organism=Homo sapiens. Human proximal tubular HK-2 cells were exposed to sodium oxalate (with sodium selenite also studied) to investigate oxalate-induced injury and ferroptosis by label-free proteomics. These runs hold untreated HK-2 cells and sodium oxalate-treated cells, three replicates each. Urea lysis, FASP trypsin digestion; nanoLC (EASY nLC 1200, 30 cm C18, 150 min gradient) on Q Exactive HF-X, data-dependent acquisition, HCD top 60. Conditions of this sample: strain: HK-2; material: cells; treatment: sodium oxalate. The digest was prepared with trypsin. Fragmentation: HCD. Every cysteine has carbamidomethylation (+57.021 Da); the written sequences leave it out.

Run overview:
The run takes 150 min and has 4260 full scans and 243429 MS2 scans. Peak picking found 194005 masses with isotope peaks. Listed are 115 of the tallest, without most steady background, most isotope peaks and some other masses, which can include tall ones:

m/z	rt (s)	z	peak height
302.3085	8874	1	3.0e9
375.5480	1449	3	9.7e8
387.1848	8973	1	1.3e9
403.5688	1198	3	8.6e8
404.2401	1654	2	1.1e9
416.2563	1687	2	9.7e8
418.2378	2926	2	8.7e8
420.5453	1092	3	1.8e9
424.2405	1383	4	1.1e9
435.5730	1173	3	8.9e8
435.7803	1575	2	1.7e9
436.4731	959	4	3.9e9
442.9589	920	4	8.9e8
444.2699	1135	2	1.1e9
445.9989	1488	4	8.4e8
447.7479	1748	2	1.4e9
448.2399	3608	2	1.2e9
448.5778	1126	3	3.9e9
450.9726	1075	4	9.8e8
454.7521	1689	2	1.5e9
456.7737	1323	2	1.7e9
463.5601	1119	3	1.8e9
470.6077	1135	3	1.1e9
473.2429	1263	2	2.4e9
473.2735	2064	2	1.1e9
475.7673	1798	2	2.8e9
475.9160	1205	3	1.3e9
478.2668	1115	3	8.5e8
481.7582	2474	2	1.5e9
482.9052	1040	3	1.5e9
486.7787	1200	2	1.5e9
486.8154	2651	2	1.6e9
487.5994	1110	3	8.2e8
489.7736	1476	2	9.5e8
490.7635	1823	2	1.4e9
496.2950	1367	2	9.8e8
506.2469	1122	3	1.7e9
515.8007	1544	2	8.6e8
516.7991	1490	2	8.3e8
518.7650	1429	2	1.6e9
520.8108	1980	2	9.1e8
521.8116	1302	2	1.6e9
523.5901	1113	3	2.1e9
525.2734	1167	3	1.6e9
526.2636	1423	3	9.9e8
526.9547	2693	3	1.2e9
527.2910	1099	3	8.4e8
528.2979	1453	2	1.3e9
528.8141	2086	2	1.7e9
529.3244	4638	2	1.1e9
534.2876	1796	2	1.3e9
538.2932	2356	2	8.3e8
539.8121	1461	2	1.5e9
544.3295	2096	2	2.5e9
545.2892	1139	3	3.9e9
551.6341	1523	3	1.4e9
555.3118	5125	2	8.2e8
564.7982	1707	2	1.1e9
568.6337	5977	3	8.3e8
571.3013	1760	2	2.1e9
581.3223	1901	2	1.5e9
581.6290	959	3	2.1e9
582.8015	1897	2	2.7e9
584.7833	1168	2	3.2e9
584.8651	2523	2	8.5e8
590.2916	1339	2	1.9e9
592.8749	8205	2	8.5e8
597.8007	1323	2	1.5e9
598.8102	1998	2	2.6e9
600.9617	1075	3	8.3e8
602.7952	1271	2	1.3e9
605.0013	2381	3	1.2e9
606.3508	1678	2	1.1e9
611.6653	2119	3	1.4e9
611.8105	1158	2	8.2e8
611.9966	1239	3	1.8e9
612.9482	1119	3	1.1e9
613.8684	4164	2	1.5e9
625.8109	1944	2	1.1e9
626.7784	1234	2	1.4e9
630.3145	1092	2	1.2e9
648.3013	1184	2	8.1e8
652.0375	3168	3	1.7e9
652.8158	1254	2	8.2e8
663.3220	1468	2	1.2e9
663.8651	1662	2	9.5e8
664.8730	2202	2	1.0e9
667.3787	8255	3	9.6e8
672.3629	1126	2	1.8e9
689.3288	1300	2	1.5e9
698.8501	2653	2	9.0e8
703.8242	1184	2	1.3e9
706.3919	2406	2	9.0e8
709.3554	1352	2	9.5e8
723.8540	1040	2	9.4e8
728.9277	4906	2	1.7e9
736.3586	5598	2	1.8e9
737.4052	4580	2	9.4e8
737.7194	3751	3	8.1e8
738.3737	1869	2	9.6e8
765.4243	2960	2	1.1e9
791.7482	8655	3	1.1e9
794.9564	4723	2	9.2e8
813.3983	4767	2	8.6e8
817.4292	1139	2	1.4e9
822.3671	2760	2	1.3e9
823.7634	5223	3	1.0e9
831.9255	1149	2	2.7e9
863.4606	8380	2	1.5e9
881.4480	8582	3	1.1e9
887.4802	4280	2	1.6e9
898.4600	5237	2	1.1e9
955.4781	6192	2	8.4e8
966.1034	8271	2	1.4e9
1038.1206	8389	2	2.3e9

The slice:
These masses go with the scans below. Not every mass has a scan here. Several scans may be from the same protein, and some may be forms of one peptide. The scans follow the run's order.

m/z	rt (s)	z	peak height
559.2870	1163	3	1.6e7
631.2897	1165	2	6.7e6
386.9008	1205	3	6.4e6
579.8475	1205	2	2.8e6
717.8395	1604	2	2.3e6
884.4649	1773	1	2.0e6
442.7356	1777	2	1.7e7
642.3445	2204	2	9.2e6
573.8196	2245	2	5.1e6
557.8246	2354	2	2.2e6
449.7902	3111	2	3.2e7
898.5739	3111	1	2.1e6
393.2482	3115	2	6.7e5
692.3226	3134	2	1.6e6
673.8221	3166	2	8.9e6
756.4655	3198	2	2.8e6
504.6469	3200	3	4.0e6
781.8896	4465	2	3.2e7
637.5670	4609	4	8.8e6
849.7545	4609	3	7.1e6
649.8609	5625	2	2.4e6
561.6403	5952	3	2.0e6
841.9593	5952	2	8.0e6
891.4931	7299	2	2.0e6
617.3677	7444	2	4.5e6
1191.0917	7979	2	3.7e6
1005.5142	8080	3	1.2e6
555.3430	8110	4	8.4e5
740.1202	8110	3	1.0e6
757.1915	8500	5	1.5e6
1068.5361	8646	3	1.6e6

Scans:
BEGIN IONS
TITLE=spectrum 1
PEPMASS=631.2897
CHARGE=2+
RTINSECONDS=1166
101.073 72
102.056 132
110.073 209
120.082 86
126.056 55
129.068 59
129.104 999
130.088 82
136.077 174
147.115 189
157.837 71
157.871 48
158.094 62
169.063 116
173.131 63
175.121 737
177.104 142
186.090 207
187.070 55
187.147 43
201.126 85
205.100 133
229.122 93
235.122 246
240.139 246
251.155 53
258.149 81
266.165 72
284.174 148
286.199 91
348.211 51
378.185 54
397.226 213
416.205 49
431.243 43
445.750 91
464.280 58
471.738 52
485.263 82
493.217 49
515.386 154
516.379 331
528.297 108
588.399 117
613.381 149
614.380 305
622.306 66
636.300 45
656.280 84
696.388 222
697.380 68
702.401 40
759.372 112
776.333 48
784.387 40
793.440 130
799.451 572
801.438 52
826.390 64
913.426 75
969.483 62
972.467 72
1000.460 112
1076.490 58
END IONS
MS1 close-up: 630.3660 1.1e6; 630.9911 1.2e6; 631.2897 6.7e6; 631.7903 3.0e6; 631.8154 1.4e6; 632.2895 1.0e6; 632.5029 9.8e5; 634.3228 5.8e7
Rank 1: GQYSGIYDCAK (good)
Fragment assignments: y1-H2O = 129.104, b2 = 186.090, y1 = 147.115, immonium Y = 136.077, b2-NH3 = 169.063, y2-NH3 = 201.126, y5 = 656.280, y1-NH3 = 130.088, y8 = 913.426, immonium Q = 101.073, y7 = 826.390, a2 = 158.094, y9 = 1076.490, y3 = 378.185, y4 = 493.217

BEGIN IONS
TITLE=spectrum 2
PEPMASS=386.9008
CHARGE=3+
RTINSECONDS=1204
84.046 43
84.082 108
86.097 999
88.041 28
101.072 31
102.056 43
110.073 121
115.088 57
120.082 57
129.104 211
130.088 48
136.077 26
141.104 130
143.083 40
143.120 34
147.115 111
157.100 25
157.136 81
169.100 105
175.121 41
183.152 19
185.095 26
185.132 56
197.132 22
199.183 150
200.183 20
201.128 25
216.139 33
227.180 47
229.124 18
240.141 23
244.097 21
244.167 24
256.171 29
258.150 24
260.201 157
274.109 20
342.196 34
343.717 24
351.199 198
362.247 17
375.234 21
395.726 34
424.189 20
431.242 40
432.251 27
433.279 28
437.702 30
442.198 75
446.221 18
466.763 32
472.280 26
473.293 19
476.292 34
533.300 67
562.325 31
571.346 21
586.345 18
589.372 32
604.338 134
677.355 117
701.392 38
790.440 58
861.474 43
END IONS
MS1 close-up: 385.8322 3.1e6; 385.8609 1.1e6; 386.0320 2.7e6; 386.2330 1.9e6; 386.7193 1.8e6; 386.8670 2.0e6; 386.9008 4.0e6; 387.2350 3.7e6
Rank 1: ILAAIDEASKK (firm)
Fragment assignments: immonium L/I = 86.097, y1-H2O = 129.104, a2 = 199.183, y6 = 677.355, y1 = 147.115, immonium K-NH3 = 84.082, int. LA-CO = 157.136, y7 = 790.440, int. AA-CO = 115.088, int. LA = 185.132, y1-NH3 = 130.088, b2 = 227.180, immonium E-H2O = 84.046, y8 = 861.474, immonium E = 102.056, int. AA = 143.083, y8++ = 431.242, y7++ = 395.726, int. SK = 216.139, y9++ = 466.763, y5 = 562.325, int. LAA = 256.171, y4 = 433.279, immonium D = 88.041, y3 = 362.247

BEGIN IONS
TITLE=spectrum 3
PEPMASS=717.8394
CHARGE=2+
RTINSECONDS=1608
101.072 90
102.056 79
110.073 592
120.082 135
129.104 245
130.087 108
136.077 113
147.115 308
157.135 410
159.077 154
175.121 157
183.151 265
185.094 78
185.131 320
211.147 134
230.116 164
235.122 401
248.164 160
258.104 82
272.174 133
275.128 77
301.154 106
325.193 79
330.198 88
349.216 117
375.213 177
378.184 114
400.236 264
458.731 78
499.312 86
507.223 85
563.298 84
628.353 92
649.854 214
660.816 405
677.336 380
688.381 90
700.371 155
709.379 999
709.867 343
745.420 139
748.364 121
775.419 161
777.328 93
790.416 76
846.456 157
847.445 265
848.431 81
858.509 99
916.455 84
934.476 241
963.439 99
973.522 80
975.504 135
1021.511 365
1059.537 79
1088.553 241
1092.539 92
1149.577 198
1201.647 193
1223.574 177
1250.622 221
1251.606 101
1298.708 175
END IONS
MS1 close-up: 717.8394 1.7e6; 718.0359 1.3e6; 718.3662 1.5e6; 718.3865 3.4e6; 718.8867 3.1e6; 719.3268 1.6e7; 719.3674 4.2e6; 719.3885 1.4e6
Rank 1: DDTQEAFEVPQR (good)
Fragment assignments: y3 = 400.236, y6 = 775.419, y1 = 175.121, y7 = 846.456, immonium F = 120.082, y8 = 975.504, y5 = 628.353, immonium Q = 101.072, immonium E = 102.056

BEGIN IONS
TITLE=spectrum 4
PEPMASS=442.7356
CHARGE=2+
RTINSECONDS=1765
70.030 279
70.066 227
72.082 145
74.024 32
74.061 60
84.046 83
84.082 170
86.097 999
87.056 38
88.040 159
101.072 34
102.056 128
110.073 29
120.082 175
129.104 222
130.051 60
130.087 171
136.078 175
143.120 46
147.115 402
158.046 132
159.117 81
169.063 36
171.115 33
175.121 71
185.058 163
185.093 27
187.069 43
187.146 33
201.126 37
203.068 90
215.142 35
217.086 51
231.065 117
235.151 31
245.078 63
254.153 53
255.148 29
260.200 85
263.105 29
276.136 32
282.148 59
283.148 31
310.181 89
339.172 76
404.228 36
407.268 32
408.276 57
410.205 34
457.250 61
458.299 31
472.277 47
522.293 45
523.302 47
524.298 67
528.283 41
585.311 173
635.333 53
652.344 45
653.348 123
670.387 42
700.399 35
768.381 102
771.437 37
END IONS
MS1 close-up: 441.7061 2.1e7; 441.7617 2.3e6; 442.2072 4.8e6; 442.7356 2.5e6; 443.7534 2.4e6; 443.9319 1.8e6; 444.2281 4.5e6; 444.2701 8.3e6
Rank 1: EGLGAFYK (firm)
Fragment assignments: immonium L/I = 86.097, y1 = 147.115, y1-H2O = 129.104, immonium F = 120.082, immonium Y = 136.078, y5 = 585.311, y1-NH3 = 130.087, immonium K-NH3 = 84.082, a1 = 102.056, y2 = 310.181, immonium E-H2O = 84.046, b4-H2O = 339.172, y3 = 457.250, b3-H2O = 282.148, int. GL-CO = 143.120, y4 = 528.283, b2-H2O = 169.063, b5-H2O = 410.205, int. GL = 171.115, int. GAF = 276.136

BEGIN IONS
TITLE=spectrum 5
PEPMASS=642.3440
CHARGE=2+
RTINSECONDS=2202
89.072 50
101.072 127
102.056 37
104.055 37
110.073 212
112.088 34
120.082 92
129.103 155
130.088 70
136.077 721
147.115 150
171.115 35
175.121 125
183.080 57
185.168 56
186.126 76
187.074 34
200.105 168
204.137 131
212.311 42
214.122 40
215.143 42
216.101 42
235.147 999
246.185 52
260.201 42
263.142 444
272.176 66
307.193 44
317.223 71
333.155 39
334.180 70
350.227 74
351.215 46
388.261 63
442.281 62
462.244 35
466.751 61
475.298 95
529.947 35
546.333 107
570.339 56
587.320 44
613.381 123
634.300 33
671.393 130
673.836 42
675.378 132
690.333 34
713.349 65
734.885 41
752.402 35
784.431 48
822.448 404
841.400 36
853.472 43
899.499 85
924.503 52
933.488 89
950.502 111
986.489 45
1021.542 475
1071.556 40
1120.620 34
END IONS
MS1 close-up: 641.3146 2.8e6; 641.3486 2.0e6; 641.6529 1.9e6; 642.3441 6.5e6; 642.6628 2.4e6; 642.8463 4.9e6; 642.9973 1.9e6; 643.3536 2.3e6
Rank 1: YVAQFEASALGK (firm)
Fragment assignments: a2 = 235.147, immonium Y = 136.077, y10 = 1021.542, b2 = 263.142, y8 = 822.448, int. AQ = 200.105, y1-H2O = 129.103, y1 = 147.115, y7 = 675.378, y2 = 204.137, immonium Q = 101.072, y9 = 950.502, y6 = 546.333, y5 = 475.298, immonium F = 120.082, y9-NH3 = 933.488, y2-H2O = 186.126, y3 = 317.223, y1-NH3 = 130.088, b3 = 334.180, y4 = 388.261, y9-H2O++ = 466.751, immonium E = 102.056, int. VA = 171.115, b4 = 462.244, y11 = 1120.620

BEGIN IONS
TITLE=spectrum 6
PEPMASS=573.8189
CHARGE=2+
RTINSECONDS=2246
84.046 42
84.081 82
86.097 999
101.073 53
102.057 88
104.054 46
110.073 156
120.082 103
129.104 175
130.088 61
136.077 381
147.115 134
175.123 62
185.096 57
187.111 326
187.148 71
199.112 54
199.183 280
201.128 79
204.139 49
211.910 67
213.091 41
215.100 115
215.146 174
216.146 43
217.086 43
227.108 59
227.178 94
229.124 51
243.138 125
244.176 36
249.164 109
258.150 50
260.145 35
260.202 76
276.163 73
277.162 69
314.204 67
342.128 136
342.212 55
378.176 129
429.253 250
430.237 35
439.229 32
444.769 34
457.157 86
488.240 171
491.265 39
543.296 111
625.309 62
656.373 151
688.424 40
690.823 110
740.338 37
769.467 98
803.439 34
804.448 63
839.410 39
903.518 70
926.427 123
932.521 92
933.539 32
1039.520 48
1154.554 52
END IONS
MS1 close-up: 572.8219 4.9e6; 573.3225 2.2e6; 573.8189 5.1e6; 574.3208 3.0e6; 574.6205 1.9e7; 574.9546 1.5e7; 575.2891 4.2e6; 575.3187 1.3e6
Rank 1: DVYLINPQGK (firm)
Fragment assignments: immonium L/I = 86.097, immonium Y = 136.077, a2 = 187.111, y4 = 429.253, y1-H2O = 129.104, y6 = 656.373, y1 = 147.115, b3 = 378.176, b2 = 215.100, y5 = 543.296, y7 = 769.467, y8 = 932.521, immonium K-NH3 = 84.081, y1-NH3 = 130.088, immonium Q = 101.073, y2 = 204.139, immonium Q-NH3 = 84.046, b4 = 491.265

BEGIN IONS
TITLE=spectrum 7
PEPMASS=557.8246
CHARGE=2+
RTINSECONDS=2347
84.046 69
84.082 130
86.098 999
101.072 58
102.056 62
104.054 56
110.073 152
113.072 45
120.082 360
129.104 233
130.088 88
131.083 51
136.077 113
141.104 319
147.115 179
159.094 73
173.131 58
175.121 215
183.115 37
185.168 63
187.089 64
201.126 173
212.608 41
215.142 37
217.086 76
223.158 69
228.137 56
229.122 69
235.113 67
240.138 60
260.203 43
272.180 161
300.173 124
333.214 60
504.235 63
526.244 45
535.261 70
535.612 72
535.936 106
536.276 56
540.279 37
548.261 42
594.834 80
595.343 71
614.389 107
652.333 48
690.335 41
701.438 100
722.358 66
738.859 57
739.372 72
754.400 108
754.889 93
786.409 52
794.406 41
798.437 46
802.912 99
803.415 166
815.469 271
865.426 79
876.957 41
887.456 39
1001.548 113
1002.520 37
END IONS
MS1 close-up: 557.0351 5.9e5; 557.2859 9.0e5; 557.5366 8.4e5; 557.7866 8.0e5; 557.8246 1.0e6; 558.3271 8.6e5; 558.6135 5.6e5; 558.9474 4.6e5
Rank 1: IWNSPAISVK (firm)
Fragment assignments: immonium L/I = 86.098, y8 = 815.469, y1-H2O = 129.104, y1 = 147.115, a2 = 272.180, immonium K-NH3 = 84.082, b2 = 300.173, y9 = 1001.548, y6 = 614.389, y1-NH3 = 130.088, immonium W = 159.094, y3 = 333.214, y8-NH3 = 798.437

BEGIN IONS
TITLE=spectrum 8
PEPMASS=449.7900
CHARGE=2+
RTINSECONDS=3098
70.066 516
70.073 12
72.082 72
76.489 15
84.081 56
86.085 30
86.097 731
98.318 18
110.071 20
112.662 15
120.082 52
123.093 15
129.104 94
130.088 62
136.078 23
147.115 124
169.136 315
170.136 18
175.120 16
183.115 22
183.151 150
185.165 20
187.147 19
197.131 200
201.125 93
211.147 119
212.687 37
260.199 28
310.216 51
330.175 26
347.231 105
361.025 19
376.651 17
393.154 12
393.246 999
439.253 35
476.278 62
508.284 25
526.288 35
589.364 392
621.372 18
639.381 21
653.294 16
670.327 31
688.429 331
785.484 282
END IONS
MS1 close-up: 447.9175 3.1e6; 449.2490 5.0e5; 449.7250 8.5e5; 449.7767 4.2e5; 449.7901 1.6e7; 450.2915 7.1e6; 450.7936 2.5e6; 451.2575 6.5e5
Rank 1: LPVLESLK (firm)
Fragment assignments: y7++ = 393.246, immonium L/I = 86.097, immonium P = 70.066, y5 = 589.364, y6 = 688.429, int. PV-CO = 169.136, y7 = 785.484, int. PV = 197.131, a2 = 183.151, y1 = 147.115, b2 = 211.147, y3 = 347.231, y1-H2O = 129.104, int. SL = 201.125, immonium V = 72.082, y4 = 476.278, y1-NH3 = 130.088, immonium K-NH3 = 84.081, b3 = 310.216, y2 = 260.199, int. SL-H2O = 183.115, b6 = 639.381, b6-H2O = 621.372

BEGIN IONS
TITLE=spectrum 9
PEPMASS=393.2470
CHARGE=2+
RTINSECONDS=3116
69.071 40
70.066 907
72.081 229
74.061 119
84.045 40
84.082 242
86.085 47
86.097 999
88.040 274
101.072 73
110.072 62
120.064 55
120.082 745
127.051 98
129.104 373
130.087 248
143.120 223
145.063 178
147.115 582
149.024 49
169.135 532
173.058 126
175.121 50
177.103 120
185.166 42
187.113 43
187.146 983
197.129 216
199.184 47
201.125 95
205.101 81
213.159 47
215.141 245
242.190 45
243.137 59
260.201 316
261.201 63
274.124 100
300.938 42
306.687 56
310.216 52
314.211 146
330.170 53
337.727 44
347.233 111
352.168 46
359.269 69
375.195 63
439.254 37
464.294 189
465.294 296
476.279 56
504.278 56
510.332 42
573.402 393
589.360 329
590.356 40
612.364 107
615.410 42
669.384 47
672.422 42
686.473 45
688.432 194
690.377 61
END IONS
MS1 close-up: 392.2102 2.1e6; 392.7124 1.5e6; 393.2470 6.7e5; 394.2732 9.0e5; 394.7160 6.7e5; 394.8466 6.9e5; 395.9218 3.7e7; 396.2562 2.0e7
Relative to scan 8, the neutral mass is about 113.09 Da lighter. Recurring here: scan 8's y1, y2, y3, y4, y5 and y6. Moved by the same mass: scan 8's b3 to 197.129 (b2 here).
Rank 1: PVLESLK (firm)
Fragment assignments: immonium L/I = 86.097, immonium P = 70.066, y1 = 147.115, a2 = 169.135, y1-H2O = 129.104, y5 = 589.360, y2 = 260.201, y1-NH3 = 130.087, int. LE-CO = 215.141, immonium K-NH3 = 84.082, immonium V = 72.081, b2 = 197.129, y6 = 688.432, y3 = 347.233, int. SL = 201.125, int. LE = 243.137, y4 = 476.279, int. LES = 330.170, b3 = 310.216, y2-H2O = 242.190, immonium E-H2O = 84.045, b4 = 439.254

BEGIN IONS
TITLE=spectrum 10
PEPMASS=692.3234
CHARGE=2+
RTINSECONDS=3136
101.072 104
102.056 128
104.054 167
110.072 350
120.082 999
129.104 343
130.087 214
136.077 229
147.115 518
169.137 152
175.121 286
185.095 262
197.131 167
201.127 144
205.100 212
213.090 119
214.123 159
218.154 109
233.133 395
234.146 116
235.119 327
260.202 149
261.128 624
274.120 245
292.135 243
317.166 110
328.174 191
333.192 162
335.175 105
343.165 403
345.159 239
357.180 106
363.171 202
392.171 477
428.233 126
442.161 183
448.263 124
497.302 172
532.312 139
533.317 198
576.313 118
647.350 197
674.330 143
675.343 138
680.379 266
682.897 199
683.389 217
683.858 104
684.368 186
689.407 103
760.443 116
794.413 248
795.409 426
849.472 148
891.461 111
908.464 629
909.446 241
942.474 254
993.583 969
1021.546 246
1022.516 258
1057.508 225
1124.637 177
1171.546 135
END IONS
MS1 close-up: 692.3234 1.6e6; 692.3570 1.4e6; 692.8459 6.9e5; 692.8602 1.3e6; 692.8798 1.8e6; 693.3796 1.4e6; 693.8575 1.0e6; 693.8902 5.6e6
Rank 1: DPNDFDFTVTGR (firm)
Fragment assignments: immonium F = 120.082, y7 = 795.409, y1 = 175.121, y6 = 680.379, a2 = 185.095, y8 = 942.474, y9 = 1057.508, b4 = 442.161, y3 = 333.192, y10 = 1171.546, b2 = 213.090

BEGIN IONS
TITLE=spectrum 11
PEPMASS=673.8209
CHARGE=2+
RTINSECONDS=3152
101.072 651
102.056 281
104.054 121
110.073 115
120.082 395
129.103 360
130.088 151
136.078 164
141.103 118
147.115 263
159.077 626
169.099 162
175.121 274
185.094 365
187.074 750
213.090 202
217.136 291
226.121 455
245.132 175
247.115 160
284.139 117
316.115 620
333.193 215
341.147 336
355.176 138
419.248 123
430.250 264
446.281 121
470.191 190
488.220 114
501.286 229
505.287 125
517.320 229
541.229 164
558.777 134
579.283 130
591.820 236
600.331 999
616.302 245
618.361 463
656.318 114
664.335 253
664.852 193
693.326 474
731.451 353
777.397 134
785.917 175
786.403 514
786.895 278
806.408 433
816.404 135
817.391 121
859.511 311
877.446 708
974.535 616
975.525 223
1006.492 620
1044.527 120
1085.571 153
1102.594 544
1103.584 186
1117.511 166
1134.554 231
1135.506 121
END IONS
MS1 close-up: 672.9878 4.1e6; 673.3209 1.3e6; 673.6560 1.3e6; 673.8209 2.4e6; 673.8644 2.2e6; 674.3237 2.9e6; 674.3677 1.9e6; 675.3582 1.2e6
Rank 1: DPQEAINCLMR (firm)
Fragment assignments: y7 = 877.446, immonium Q = 101.072, y8 = 1006.492, y5 = 693.326, y6 = 806.408, a2 = 185.094, b3 = 341.147, immonium E = 102.056, y1 = 175.121, y10++ = 616.302, y9 = 1134.554, b2 = 213.090, b4 = 470.191, y9-NH3 = 1117.511, b5 = 541.229, y9-H2O++ = 558.777, y4 = 579.283, y3 = 419.248, immonium M = 104.054

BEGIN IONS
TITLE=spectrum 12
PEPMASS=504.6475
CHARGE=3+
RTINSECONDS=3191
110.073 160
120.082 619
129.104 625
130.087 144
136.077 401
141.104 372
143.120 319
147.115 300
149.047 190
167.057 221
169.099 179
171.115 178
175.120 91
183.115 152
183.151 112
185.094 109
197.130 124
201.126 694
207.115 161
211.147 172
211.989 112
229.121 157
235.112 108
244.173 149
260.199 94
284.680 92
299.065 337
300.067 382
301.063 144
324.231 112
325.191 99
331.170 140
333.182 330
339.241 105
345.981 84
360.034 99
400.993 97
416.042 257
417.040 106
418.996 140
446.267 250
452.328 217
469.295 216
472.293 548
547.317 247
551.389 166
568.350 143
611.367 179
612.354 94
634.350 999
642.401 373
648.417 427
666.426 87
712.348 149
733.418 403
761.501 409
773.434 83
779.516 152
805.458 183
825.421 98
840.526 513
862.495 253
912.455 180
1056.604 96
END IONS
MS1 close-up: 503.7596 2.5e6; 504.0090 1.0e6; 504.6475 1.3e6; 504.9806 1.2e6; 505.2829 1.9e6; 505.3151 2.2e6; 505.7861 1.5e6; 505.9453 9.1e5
Rank 1: EVVKPLLVSTLGEK (firm)
Fragment assignments: y6 = 634.350, a2 = 201.126, y1-H2O = 129.104, b6-H2O = 648.417, b7-H2O = 761.501, y7 = 733.418, y3 = 333.182, y1 = 147.115, y4 = 446.267, y5 = 547.317, int. KPLL = 452.328, b2 = 229.121, b7 = 779.516, y1-NH3 = 130.087, int. PLL = 324.231, int. KPL = 339.241, b6 = 666.426

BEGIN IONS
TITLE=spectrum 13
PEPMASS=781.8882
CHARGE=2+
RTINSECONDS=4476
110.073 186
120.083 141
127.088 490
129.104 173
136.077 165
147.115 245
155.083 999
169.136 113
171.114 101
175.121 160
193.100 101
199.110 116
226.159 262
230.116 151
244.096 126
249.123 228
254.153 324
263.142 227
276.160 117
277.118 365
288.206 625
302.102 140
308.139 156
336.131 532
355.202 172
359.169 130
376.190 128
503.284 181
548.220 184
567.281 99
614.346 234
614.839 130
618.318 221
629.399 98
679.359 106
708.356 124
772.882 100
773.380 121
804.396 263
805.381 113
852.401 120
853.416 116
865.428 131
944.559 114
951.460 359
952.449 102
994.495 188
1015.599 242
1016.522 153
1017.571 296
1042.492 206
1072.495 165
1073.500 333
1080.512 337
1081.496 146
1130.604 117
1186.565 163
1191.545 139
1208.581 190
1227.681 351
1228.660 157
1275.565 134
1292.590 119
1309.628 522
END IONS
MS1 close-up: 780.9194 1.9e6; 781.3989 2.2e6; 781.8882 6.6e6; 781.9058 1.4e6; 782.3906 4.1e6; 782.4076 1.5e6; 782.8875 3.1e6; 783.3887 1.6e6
Rank 1: GPVTQEFWDNLEK (firm)
Fragment assignments: b2 = 155.083, y10 = 1309.628, a2 = 127.088, y7 = 951.460, y8 = 1080.512, b3 = 254.153, y6 = 804.396, a3 = 226.159, y1 = 147.115, y5 = 618.318, y9 = 1208.581, y4 = 503.284, y1-H2O = 129.104, b4 = 355.202, immonium F = 120.083, y9-NH3 = 1191.545, precursor-NH3++ = 773.380, y10-NH3 = 1292.590, y2 = 276.160, precursor-H2O++ = 772.882

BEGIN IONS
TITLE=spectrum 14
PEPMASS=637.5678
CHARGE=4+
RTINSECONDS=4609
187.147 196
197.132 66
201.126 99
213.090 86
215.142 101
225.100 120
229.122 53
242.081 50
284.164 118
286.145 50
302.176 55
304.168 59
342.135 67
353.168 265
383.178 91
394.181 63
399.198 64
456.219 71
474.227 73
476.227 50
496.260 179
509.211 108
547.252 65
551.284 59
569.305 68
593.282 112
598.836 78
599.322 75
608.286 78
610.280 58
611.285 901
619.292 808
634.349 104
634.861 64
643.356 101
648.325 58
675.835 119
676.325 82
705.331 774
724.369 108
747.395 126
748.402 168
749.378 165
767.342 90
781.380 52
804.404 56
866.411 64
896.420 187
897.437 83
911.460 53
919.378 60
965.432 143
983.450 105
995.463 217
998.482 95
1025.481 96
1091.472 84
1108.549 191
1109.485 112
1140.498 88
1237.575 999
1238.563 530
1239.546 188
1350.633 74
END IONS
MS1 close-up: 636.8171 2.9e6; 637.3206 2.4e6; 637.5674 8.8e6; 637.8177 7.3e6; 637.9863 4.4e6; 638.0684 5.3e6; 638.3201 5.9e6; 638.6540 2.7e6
Rank 1: HSTGIDIGDSLTIPDEFTEDEKK (firm)
Fragment assignments: y10 = 1237.575, b6 = 611.285, y10++ = 619.292, int. LT-CO = 187.147, b9 = 896.420, b5 = 496.260, y6 = 749.378, b10-H2O = 965.432, b2 = 225.100, y11++ = 675.835, int. SLT-H2O = 284.164, b6-H2O = 593.282, b7 = 724.369, b10 = 983.450, int. LT = 215.142, int. SL = 201.126, y8 = 1025.481, b4 = 383.178, y9 = 1140.498, int. PD = 213.090, y11 = 1350.633, int. PDE = 342.135, int. LT-H2O = 197.132, y14+++ = 551.284, y10-H2O++ = 610.280, y5 = 648.325, int. SLT = 302.176, int. ID = 229.122, b8 = 781.380, int. GID = 286.145

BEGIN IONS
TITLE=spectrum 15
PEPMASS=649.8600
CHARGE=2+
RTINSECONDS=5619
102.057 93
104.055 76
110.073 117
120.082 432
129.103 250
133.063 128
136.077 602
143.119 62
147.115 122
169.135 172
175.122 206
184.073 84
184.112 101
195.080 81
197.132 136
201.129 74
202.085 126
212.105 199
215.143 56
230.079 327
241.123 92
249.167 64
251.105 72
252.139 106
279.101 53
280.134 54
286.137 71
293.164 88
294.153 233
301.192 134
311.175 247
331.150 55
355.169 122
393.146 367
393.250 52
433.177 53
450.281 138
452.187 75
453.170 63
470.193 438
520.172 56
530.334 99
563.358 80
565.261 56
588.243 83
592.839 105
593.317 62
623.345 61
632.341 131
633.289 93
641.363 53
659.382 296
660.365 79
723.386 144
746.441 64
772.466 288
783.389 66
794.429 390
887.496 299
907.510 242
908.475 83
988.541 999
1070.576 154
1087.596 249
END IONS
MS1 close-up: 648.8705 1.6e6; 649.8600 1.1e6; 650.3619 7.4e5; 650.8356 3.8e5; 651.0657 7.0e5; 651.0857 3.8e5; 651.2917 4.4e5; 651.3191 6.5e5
Rank 1: NPVTDIEEIIR (firm)
Fragment assignments: y8 = 988.541, y7 = 887.496, y5 = 659.382, y6 = 772.466, y9 = 1087.596, b3 = 311.175, b3-NH3 = 294.153, y1 = 175.122, b2 = 212.105, y9-NH3 = 1070.576, y10++ = 592.839, a2 = 184.112, y4 = 530.334, immonium E = 102.057, b3-H2O = 293.164, b2-NH3 = 195.080, y5-H2O = 641.363

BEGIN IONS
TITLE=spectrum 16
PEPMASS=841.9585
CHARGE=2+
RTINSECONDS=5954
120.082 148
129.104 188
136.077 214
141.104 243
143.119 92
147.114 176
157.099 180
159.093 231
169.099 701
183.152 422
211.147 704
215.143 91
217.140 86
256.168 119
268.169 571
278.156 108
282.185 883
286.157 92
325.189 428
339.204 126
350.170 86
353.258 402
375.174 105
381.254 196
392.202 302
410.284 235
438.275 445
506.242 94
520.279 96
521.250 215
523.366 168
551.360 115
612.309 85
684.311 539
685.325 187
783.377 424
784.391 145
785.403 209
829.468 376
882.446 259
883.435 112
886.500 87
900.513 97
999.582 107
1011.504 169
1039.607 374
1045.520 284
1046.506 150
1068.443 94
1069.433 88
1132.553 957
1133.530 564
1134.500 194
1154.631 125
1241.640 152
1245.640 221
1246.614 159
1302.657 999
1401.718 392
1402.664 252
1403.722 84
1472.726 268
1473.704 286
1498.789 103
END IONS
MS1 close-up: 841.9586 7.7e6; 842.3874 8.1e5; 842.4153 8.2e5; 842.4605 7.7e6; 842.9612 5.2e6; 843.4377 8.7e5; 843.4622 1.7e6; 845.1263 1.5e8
Rank 1: LPAVGISYVVYENMK (firm)
Fragment assignments: y11 = 1302.657, y9 = 1132.553, b3 = 282.185, b2 = 211.147, int. PA = 169.099, int. PAV = 268.169, y5 = 684.311, b5 = 438.275, int. PAVG = 325.189, y6 = 783.377, a2 = 183.152, a4 = 353.258, y12 = 1401.718, y3 = 392.202, y8 = 1045.520, y13 = 1472.726, y7 = 882.446, int. PA-CO = 141.104, a5 = 410.284, y10 = 1245.640, y4 = 521.250, immonium Y = 136.077, y14++ = 785.403, b4 = 381.254, y1-H2O = 129.104, int. VG = 157.099, y1 = 147.114, a6 = 523.366, b6 = 551.360, y2 = 278.156, b10 = 999.582, y3-NH3 = 375.174, b9 = 900.513

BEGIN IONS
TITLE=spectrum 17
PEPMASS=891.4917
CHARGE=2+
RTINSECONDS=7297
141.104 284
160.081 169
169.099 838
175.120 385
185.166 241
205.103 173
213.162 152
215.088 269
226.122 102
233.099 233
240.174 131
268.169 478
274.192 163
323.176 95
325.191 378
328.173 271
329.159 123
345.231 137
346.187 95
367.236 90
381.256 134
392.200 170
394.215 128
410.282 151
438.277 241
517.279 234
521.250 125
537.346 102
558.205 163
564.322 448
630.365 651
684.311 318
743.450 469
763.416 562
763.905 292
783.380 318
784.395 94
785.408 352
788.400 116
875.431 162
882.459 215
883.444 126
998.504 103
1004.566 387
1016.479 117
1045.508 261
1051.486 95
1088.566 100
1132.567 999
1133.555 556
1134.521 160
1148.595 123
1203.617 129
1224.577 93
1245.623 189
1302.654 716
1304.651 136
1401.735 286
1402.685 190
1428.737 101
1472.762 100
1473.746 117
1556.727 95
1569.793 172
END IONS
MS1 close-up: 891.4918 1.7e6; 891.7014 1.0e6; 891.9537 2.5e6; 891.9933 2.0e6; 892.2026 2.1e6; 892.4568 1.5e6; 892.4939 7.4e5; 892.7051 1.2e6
Compared with scan 16, this peptide measures about 99.07 Da heavier. Recurring here: that scan's y5, y6, y7, y8, y10, y11, y12 and y14++. Shifted by that mass: that scan's b3 to 381.256 (b4 here), b5 to 537.346 (b6 here).
Rank 1: VLPAVGISYVVYENMK (firm)
Fragment assignments: y11 = 1302.654, int. PAV = 268.169, int. PAVG = 325.191, y14++ = 785.408, y6 = 783.380, y5 = 684.311, y12 = 1401.735, y8 = 1045.508, a2 = 185.166, int. PAVGI = 438.277, y7 = 882.459, y10 = 1245.623, y3 = 392.200, b2 = 213.162, b4 = 381.256, y4 = 521.250, b6 = 537.346, y13 = 1472.762
Probable co-eluting peptide: MTIAGTTDTPTDVTHHPIPSEEDINFILNEVR (4+), giving y1 = 175.120, b2 = 233.099, y2 = 274.192, y4 = 517.279, y5 = 630.365, y6 = 743.450, y8 = 1004.566

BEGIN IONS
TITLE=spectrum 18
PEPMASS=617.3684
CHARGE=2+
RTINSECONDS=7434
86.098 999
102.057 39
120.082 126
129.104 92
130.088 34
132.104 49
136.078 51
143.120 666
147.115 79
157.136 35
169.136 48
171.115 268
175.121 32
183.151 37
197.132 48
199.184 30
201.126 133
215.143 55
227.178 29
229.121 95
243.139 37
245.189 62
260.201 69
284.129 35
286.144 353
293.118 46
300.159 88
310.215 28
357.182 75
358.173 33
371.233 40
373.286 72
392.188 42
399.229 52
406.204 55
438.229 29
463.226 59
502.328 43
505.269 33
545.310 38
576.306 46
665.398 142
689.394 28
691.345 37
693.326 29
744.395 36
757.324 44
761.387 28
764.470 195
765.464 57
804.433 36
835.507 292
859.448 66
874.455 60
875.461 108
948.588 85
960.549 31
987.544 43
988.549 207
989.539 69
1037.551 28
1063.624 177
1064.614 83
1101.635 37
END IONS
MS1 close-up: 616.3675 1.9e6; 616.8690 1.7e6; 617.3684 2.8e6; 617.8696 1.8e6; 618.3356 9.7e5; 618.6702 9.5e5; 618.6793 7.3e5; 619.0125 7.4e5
Rank 1: GIDLAVYELLK (firm)
Fragment assignments: immonium L/I = 86.098, a2 = 143.120, b3 = 286.144, y7 = 835.507, b2 = 171.115, y6 = 764.470, y9 = 1063.624, y5 = 665.398, int. ID-CO = 201.126, int. ID = 229.121, y1-H2O = 129.104, int. DLA = 300.159, y8 = 948.588, y1 = 147.115, y3 = 373.286, y2 = 260.201, int. AVYE = 463.226, int. EL-CO = 215.143, int. YEL = 406.204, b4 = 399.229, immonium Y = 136.078, int. YE = 293.118, y4 = 502.328, int. VYE = 392.188, a4 = 371.233, immonium E = 102.057, int. EL = 243.139, y1-NH3 = 130.088, int. LL-CO = 199.184, int. LL = 227.178

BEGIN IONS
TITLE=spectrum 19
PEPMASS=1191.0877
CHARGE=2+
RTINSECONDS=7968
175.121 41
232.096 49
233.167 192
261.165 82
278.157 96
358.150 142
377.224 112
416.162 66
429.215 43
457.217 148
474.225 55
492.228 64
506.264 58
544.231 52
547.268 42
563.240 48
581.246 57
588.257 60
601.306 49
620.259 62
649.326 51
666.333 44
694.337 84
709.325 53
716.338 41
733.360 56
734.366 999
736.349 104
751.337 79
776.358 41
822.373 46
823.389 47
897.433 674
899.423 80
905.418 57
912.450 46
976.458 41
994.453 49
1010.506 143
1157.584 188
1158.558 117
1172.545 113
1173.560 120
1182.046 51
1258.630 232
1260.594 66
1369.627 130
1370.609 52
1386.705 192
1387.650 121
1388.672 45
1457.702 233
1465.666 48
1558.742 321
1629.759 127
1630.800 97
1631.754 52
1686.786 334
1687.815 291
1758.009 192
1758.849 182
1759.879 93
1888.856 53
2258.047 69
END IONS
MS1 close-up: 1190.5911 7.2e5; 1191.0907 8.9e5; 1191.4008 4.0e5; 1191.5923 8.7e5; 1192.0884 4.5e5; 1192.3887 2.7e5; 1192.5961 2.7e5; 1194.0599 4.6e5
Rank 1: FISGSMAGATAQ(deam)TFIYPMEVMK (good)
Fragment assignments: y6 = 734.366, y7 = 897.433, y15 = 1687.815, y10 = 1258.630, a2 = 233.167, y9 = 1157.584, y16 = 1758.849, int. PMEV = 457.217, y8 = 1010.506, y11-H2O = 1369.627, b16-H2O = 1629.759, y11 = 1387.650, y3 = 377.224, y14 = 1630.800, y2 = 278.157, y11++ = 694.337, b8 = 751.337, int. PMEVM = 588.257, y4 = 506.264, b10-H2O = 905.418, b5-H2O = 474.225, precursor-H2O++ = 1182.046, b11 = 994.453, b9 = 822.373, b11-H2O = 976.458, y6-H2O = 716.338

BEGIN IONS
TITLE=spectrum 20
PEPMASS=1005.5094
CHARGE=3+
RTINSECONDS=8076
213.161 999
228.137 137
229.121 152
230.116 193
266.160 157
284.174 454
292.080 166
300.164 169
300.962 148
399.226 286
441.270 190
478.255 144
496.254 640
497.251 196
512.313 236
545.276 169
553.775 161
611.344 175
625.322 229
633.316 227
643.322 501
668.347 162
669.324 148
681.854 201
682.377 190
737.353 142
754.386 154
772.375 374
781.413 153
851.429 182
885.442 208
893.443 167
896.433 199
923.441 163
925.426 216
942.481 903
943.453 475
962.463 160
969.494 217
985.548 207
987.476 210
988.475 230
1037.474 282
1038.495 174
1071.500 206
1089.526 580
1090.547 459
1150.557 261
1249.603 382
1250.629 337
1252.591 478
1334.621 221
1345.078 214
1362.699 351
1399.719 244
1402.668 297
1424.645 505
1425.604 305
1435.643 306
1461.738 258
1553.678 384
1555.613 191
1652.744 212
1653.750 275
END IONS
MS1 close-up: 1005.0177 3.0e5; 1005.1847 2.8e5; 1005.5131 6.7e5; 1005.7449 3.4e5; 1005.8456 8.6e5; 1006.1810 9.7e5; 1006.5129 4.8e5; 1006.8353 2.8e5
Rank 1: VLLDAVCNHLNLVEGDYFGLEFPDHK (firm)
Fragment assignments: b2 = 213.161, y8 = 942.481, y4 = 496.254, y9 = 1089.526, y12 = 1424.645, y5 = 643.322, y10 = 1252.591, y2 = 284.174, y13 = 1553.678, y6 = 772.375, b12 = 1362.699, int. LDAV = 399.226, y14 M+1 = 1653.750, b5 = 512.313, y17-NH3++ = 988.475, b11++ = 625.322, y8-NH3 = 925.426, y14 = 1652.744, b8 = 885.442, b12++ = 681.854, b4 = 441.270, y9++ = 545.276, y2-H2O = 266.160, int. LN = 228.137

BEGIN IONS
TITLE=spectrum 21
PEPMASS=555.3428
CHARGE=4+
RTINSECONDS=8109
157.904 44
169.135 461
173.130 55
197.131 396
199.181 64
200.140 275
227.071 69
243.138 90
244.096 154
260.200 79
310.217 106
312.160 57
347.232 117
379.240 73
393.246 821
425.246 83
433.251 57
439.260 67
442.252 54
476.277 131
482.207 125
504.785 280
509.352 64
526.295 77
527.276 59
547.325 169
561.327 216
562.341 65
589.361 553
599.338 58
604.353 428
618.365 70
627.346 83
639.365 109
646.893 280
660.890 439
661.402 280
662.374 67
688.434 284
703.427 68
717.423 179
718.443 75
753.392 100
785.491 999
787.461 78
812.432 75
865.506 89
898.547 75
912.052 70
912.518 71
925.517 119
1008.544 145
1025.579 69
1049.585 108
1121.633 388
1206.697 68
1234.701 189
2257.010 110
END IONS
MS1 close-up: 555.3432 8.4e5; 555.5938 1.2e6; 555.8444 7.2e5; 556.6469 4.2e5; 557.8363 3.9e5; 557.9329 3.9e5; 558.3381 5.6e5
Relative to scan 8, this peptide measures about 1319.78 Da heavier. The peaks in common include scan 8's y2, y3, y4, y5, y6, y7 and y7++.
Rank 1: AKPVLEDLRQGLLPVLESLK (firm)
Fragment assignments: y7 = 785.491, y7++ = 393.246, y5 = 589.361, int. PV-CO = 169.135, b12++ = 660.890, b11++ = 604.353, int. PV = 197.131, y6 = 688.434, b2 = 200.140, b13++ = 717.423, y4 = 476.277, y3 = 347.232, int. PVL = 310.217, int. LE = 243.138, b8-NH3++ = 425.246, y2 = 260.200, int. PVLES = 526.295, y8 = 898.547, b4-NH3 = 379.240, y16++ = 912.052, int. PVLE = 439.260, b5 = 509.352

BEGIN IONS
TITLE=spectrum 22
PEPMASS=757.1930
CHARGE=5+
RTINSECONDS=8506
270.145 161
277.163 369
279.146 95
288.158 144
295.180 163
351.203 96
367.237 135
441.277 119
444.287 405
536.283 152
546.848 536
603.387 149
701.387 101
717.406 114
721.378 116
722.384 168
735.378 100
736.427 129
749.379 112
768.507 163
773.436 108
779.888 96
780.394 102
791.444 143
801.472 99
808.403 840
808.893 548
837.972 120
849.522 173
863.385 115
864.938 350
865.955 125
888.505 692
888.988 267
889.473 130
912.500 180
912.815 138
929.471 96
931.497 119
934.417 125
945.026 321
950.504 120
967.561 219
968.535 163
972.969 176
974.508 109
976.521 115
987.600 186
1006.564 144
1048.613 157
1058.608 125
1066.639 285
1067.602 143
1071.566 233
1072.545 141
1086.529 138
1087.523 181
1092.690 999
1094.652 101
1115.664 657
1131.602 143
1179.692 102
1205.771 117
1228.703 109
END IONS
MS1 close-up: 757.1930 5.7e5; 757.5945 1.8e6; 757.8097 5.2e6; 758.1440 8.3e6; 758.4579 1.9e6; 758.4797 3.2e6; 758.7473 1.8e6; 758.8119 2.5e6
Rank 1: LTCNDTSAALLISHIVQSEIGDFDEALDREHLAK (tentative)
Fragment assignments: y14++ = 808.403, y15++ = 864.938, y17++ = 972.969, y12++ = 722.384, y19++ = 1086.529, y6-NH3 = 736.427, b9 = 934.417, b14++ = 749.379, y13++ M+1 = 780.394, y16++ = 929.471, y13++ = 779.888
Probable co-eluting peptide: LLGGVTIAQGGVLPNIQAVLLPK (3+), giving y7 = 768.507, b11 = 967.561, b12 = 1066.639, y10 = 1092.690, y11 = 1205.771

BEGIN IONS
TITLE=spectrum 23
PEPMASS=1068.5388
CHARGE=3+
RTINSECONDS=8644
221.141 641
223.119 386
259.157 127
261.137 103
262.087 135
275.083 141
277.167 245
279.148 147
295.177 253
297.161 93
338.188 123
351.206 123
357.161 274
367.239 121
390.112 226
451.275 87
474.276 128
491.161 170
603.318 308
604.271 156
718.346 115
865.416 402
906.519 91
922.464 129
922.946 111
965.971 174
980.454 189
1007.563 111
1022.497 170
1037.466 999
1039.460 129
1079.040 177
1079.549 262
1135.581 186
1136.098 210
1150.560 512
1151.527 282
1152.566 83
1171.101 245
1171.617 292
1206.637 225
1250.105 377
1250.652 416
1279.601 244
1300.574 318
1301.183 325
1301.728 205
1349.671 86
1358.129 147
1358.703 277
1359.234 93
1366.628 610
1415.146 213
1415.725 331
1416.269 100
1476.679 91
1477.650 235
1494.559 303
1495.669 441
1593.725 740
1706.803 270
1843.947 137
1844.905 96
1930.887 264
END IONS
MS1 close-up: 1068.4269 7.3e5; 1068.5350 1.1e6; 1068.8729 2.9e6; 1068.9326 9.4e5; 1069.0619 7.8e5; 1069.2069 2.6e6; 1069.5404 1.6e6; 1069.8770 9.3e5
Rank 1: LTCNDTSAALLISHIVQSEIGDFDEALDR (firm)
Fragment assignments: y9 = 1037.466, y14 = 1593.725, y12 = 1366.628, y10 = 1150.560, y7 = 865.416, y5 = 603.318, b3-H2O = 357.161, y15 = 1706.803, y17 = 1930.887, y19++ M+1 = 1079.549, y21++ = 1171.101, y11 = 1279.601, y13-NH3 = 1477.650, int. CND = 390.112, y22++ = 1206.637, y8 = 980.454, y20++ = 1135.581, y19++ = 1079.040, y17++ = 965.971, int. TCND = 491.161, y18++ = 1022.497, int. CN = 275.083, int. TC = 262.087, y16++ = 922.464, y4 = 474.276, int. ISH = 338.188, y6 = 718.346, y13-H2O = 1476.679, y25-NH3++ = 1349.671

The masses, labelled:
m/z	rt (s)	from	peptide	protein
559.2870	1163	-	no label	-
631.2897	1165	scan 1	GQYSGIYDCAK	SLC25A24
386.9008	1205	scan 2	ILAAIDEASKK	APOA1 of Bos taurus, a contaminant
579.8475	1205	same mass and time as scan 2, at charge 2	ILAAIDEASKK	APOA1 of Bos taurus, a contaminant
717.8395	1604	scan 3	DDTQEAFEVPQR	FARP1
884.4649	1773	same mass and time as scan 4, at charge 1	EGLGAFYK	SLC25A24
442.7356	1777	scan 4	EGLGAFYK	SLC25A24
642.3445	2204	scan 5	YVAQFEASALGK	APOA1 of Bos taurus, a contaminant
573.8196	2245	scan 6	DVYLINPQGK	MECP2
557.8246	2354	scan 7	IWNSPAISVK	RIOX2
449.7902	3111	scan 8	LPVLESLK	APOA1 of Bos taurus, a contaminant
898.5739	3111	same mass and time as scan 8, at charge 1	LPVLESLK	APOA1 of Bos taurus, a contaminant
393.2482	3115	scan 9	PVLESLK	APOA1 of Bos taurus, a contaminant
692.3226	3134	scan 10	DPNDFDFTVTGR	MECP2
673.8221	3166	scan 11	DPQEAINCLMR	NAPA
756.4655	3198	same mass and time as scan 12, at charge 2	EVVKPLLVSTLGEK	MECP2
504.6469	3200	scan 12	EVVKPLLVSTLGEK	MECP2
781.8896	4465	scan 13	GPVTQEFWDNLEK	APOA1 of Bos taurus, a contaminant
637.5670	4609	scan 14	HSTGIDIGDSLTIPDEFTEDEKK	SLC25A24
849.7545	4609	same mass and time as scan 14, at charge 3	HSTGIDIGDSLTIPDEFTEDEKK	SLC25A24
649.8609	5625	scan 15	NPVTDIEEIIR	SLC25A24
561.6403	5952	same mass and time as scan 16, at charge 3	LPAVGISYVVYENMK	SLC25A24
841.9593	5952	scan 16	LPAVGISYVVYENMK	SLC25A24
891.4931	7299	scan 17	VLPAVGISYVVYENMK	SLC25A24
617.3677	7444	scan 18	GIDLAVYELLK	SLC25A24
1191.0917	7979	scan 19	FISGSMAGATAQ(deam)TFIYPMEVMK	SLC25A24
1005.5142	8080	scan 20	VLLDAVCNHLNLVEGDYFGLEFPDHK	FARP1
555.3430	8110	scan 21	AKPVLEDLRQGLLPVLESLK	APOA1 of Bos taurus, a contaminant
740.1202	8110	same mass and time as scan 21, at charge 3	AKPVLEDLRQGLLPVLESLK	APOA1 of Bos taurus, a contaminant
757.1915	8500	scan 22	LTCNDTSAALLISHIVQSEIGDFDEALDREHLAK (uncertain)	FARP1, if the peptide is right
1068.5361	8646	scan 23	LTCNDTSAALLISHIVQSEIGDFDEALDR	FARP1

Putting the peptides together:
- Scans 1, 4, 14, 15, 16, 17, 18 and 19: 8 peptides of Mitochondrial adenyl nucleotide antiporter SLC25A24 (SLC25A24, Q6NUK1). These scans cover residues 154-164, 168-190, 292-313, 322-332, 338-345, 359-369 and 454-469 of its 477 residues.
- Scans 2, 5, 8, 9, 13 and 21: 6 peptides of Apolipoprotein A-I (APOA1, P15497, Bos taurus), a common contaminant. These scans cover residues 52-63, 88-100, 229-248 and 251-261 of its 265 residues.
- Scans 3, 20 and 23: 3 peptides of FERM, ARHGEF and pleckstrin domain-containing protein 1 (FARP1, Q9Y4F1). These scans cover residues 48-59, 64-89 and 149-177 of its 1045 residues. Scan 22 may belong here too.
- Scans 6, 10 and 12: 3 peptides of Methyl-CpG-binding protein 2 (MECP2, P51608). These scans cover residues 121-130, 151-162 and 318-331 of its 486 residues.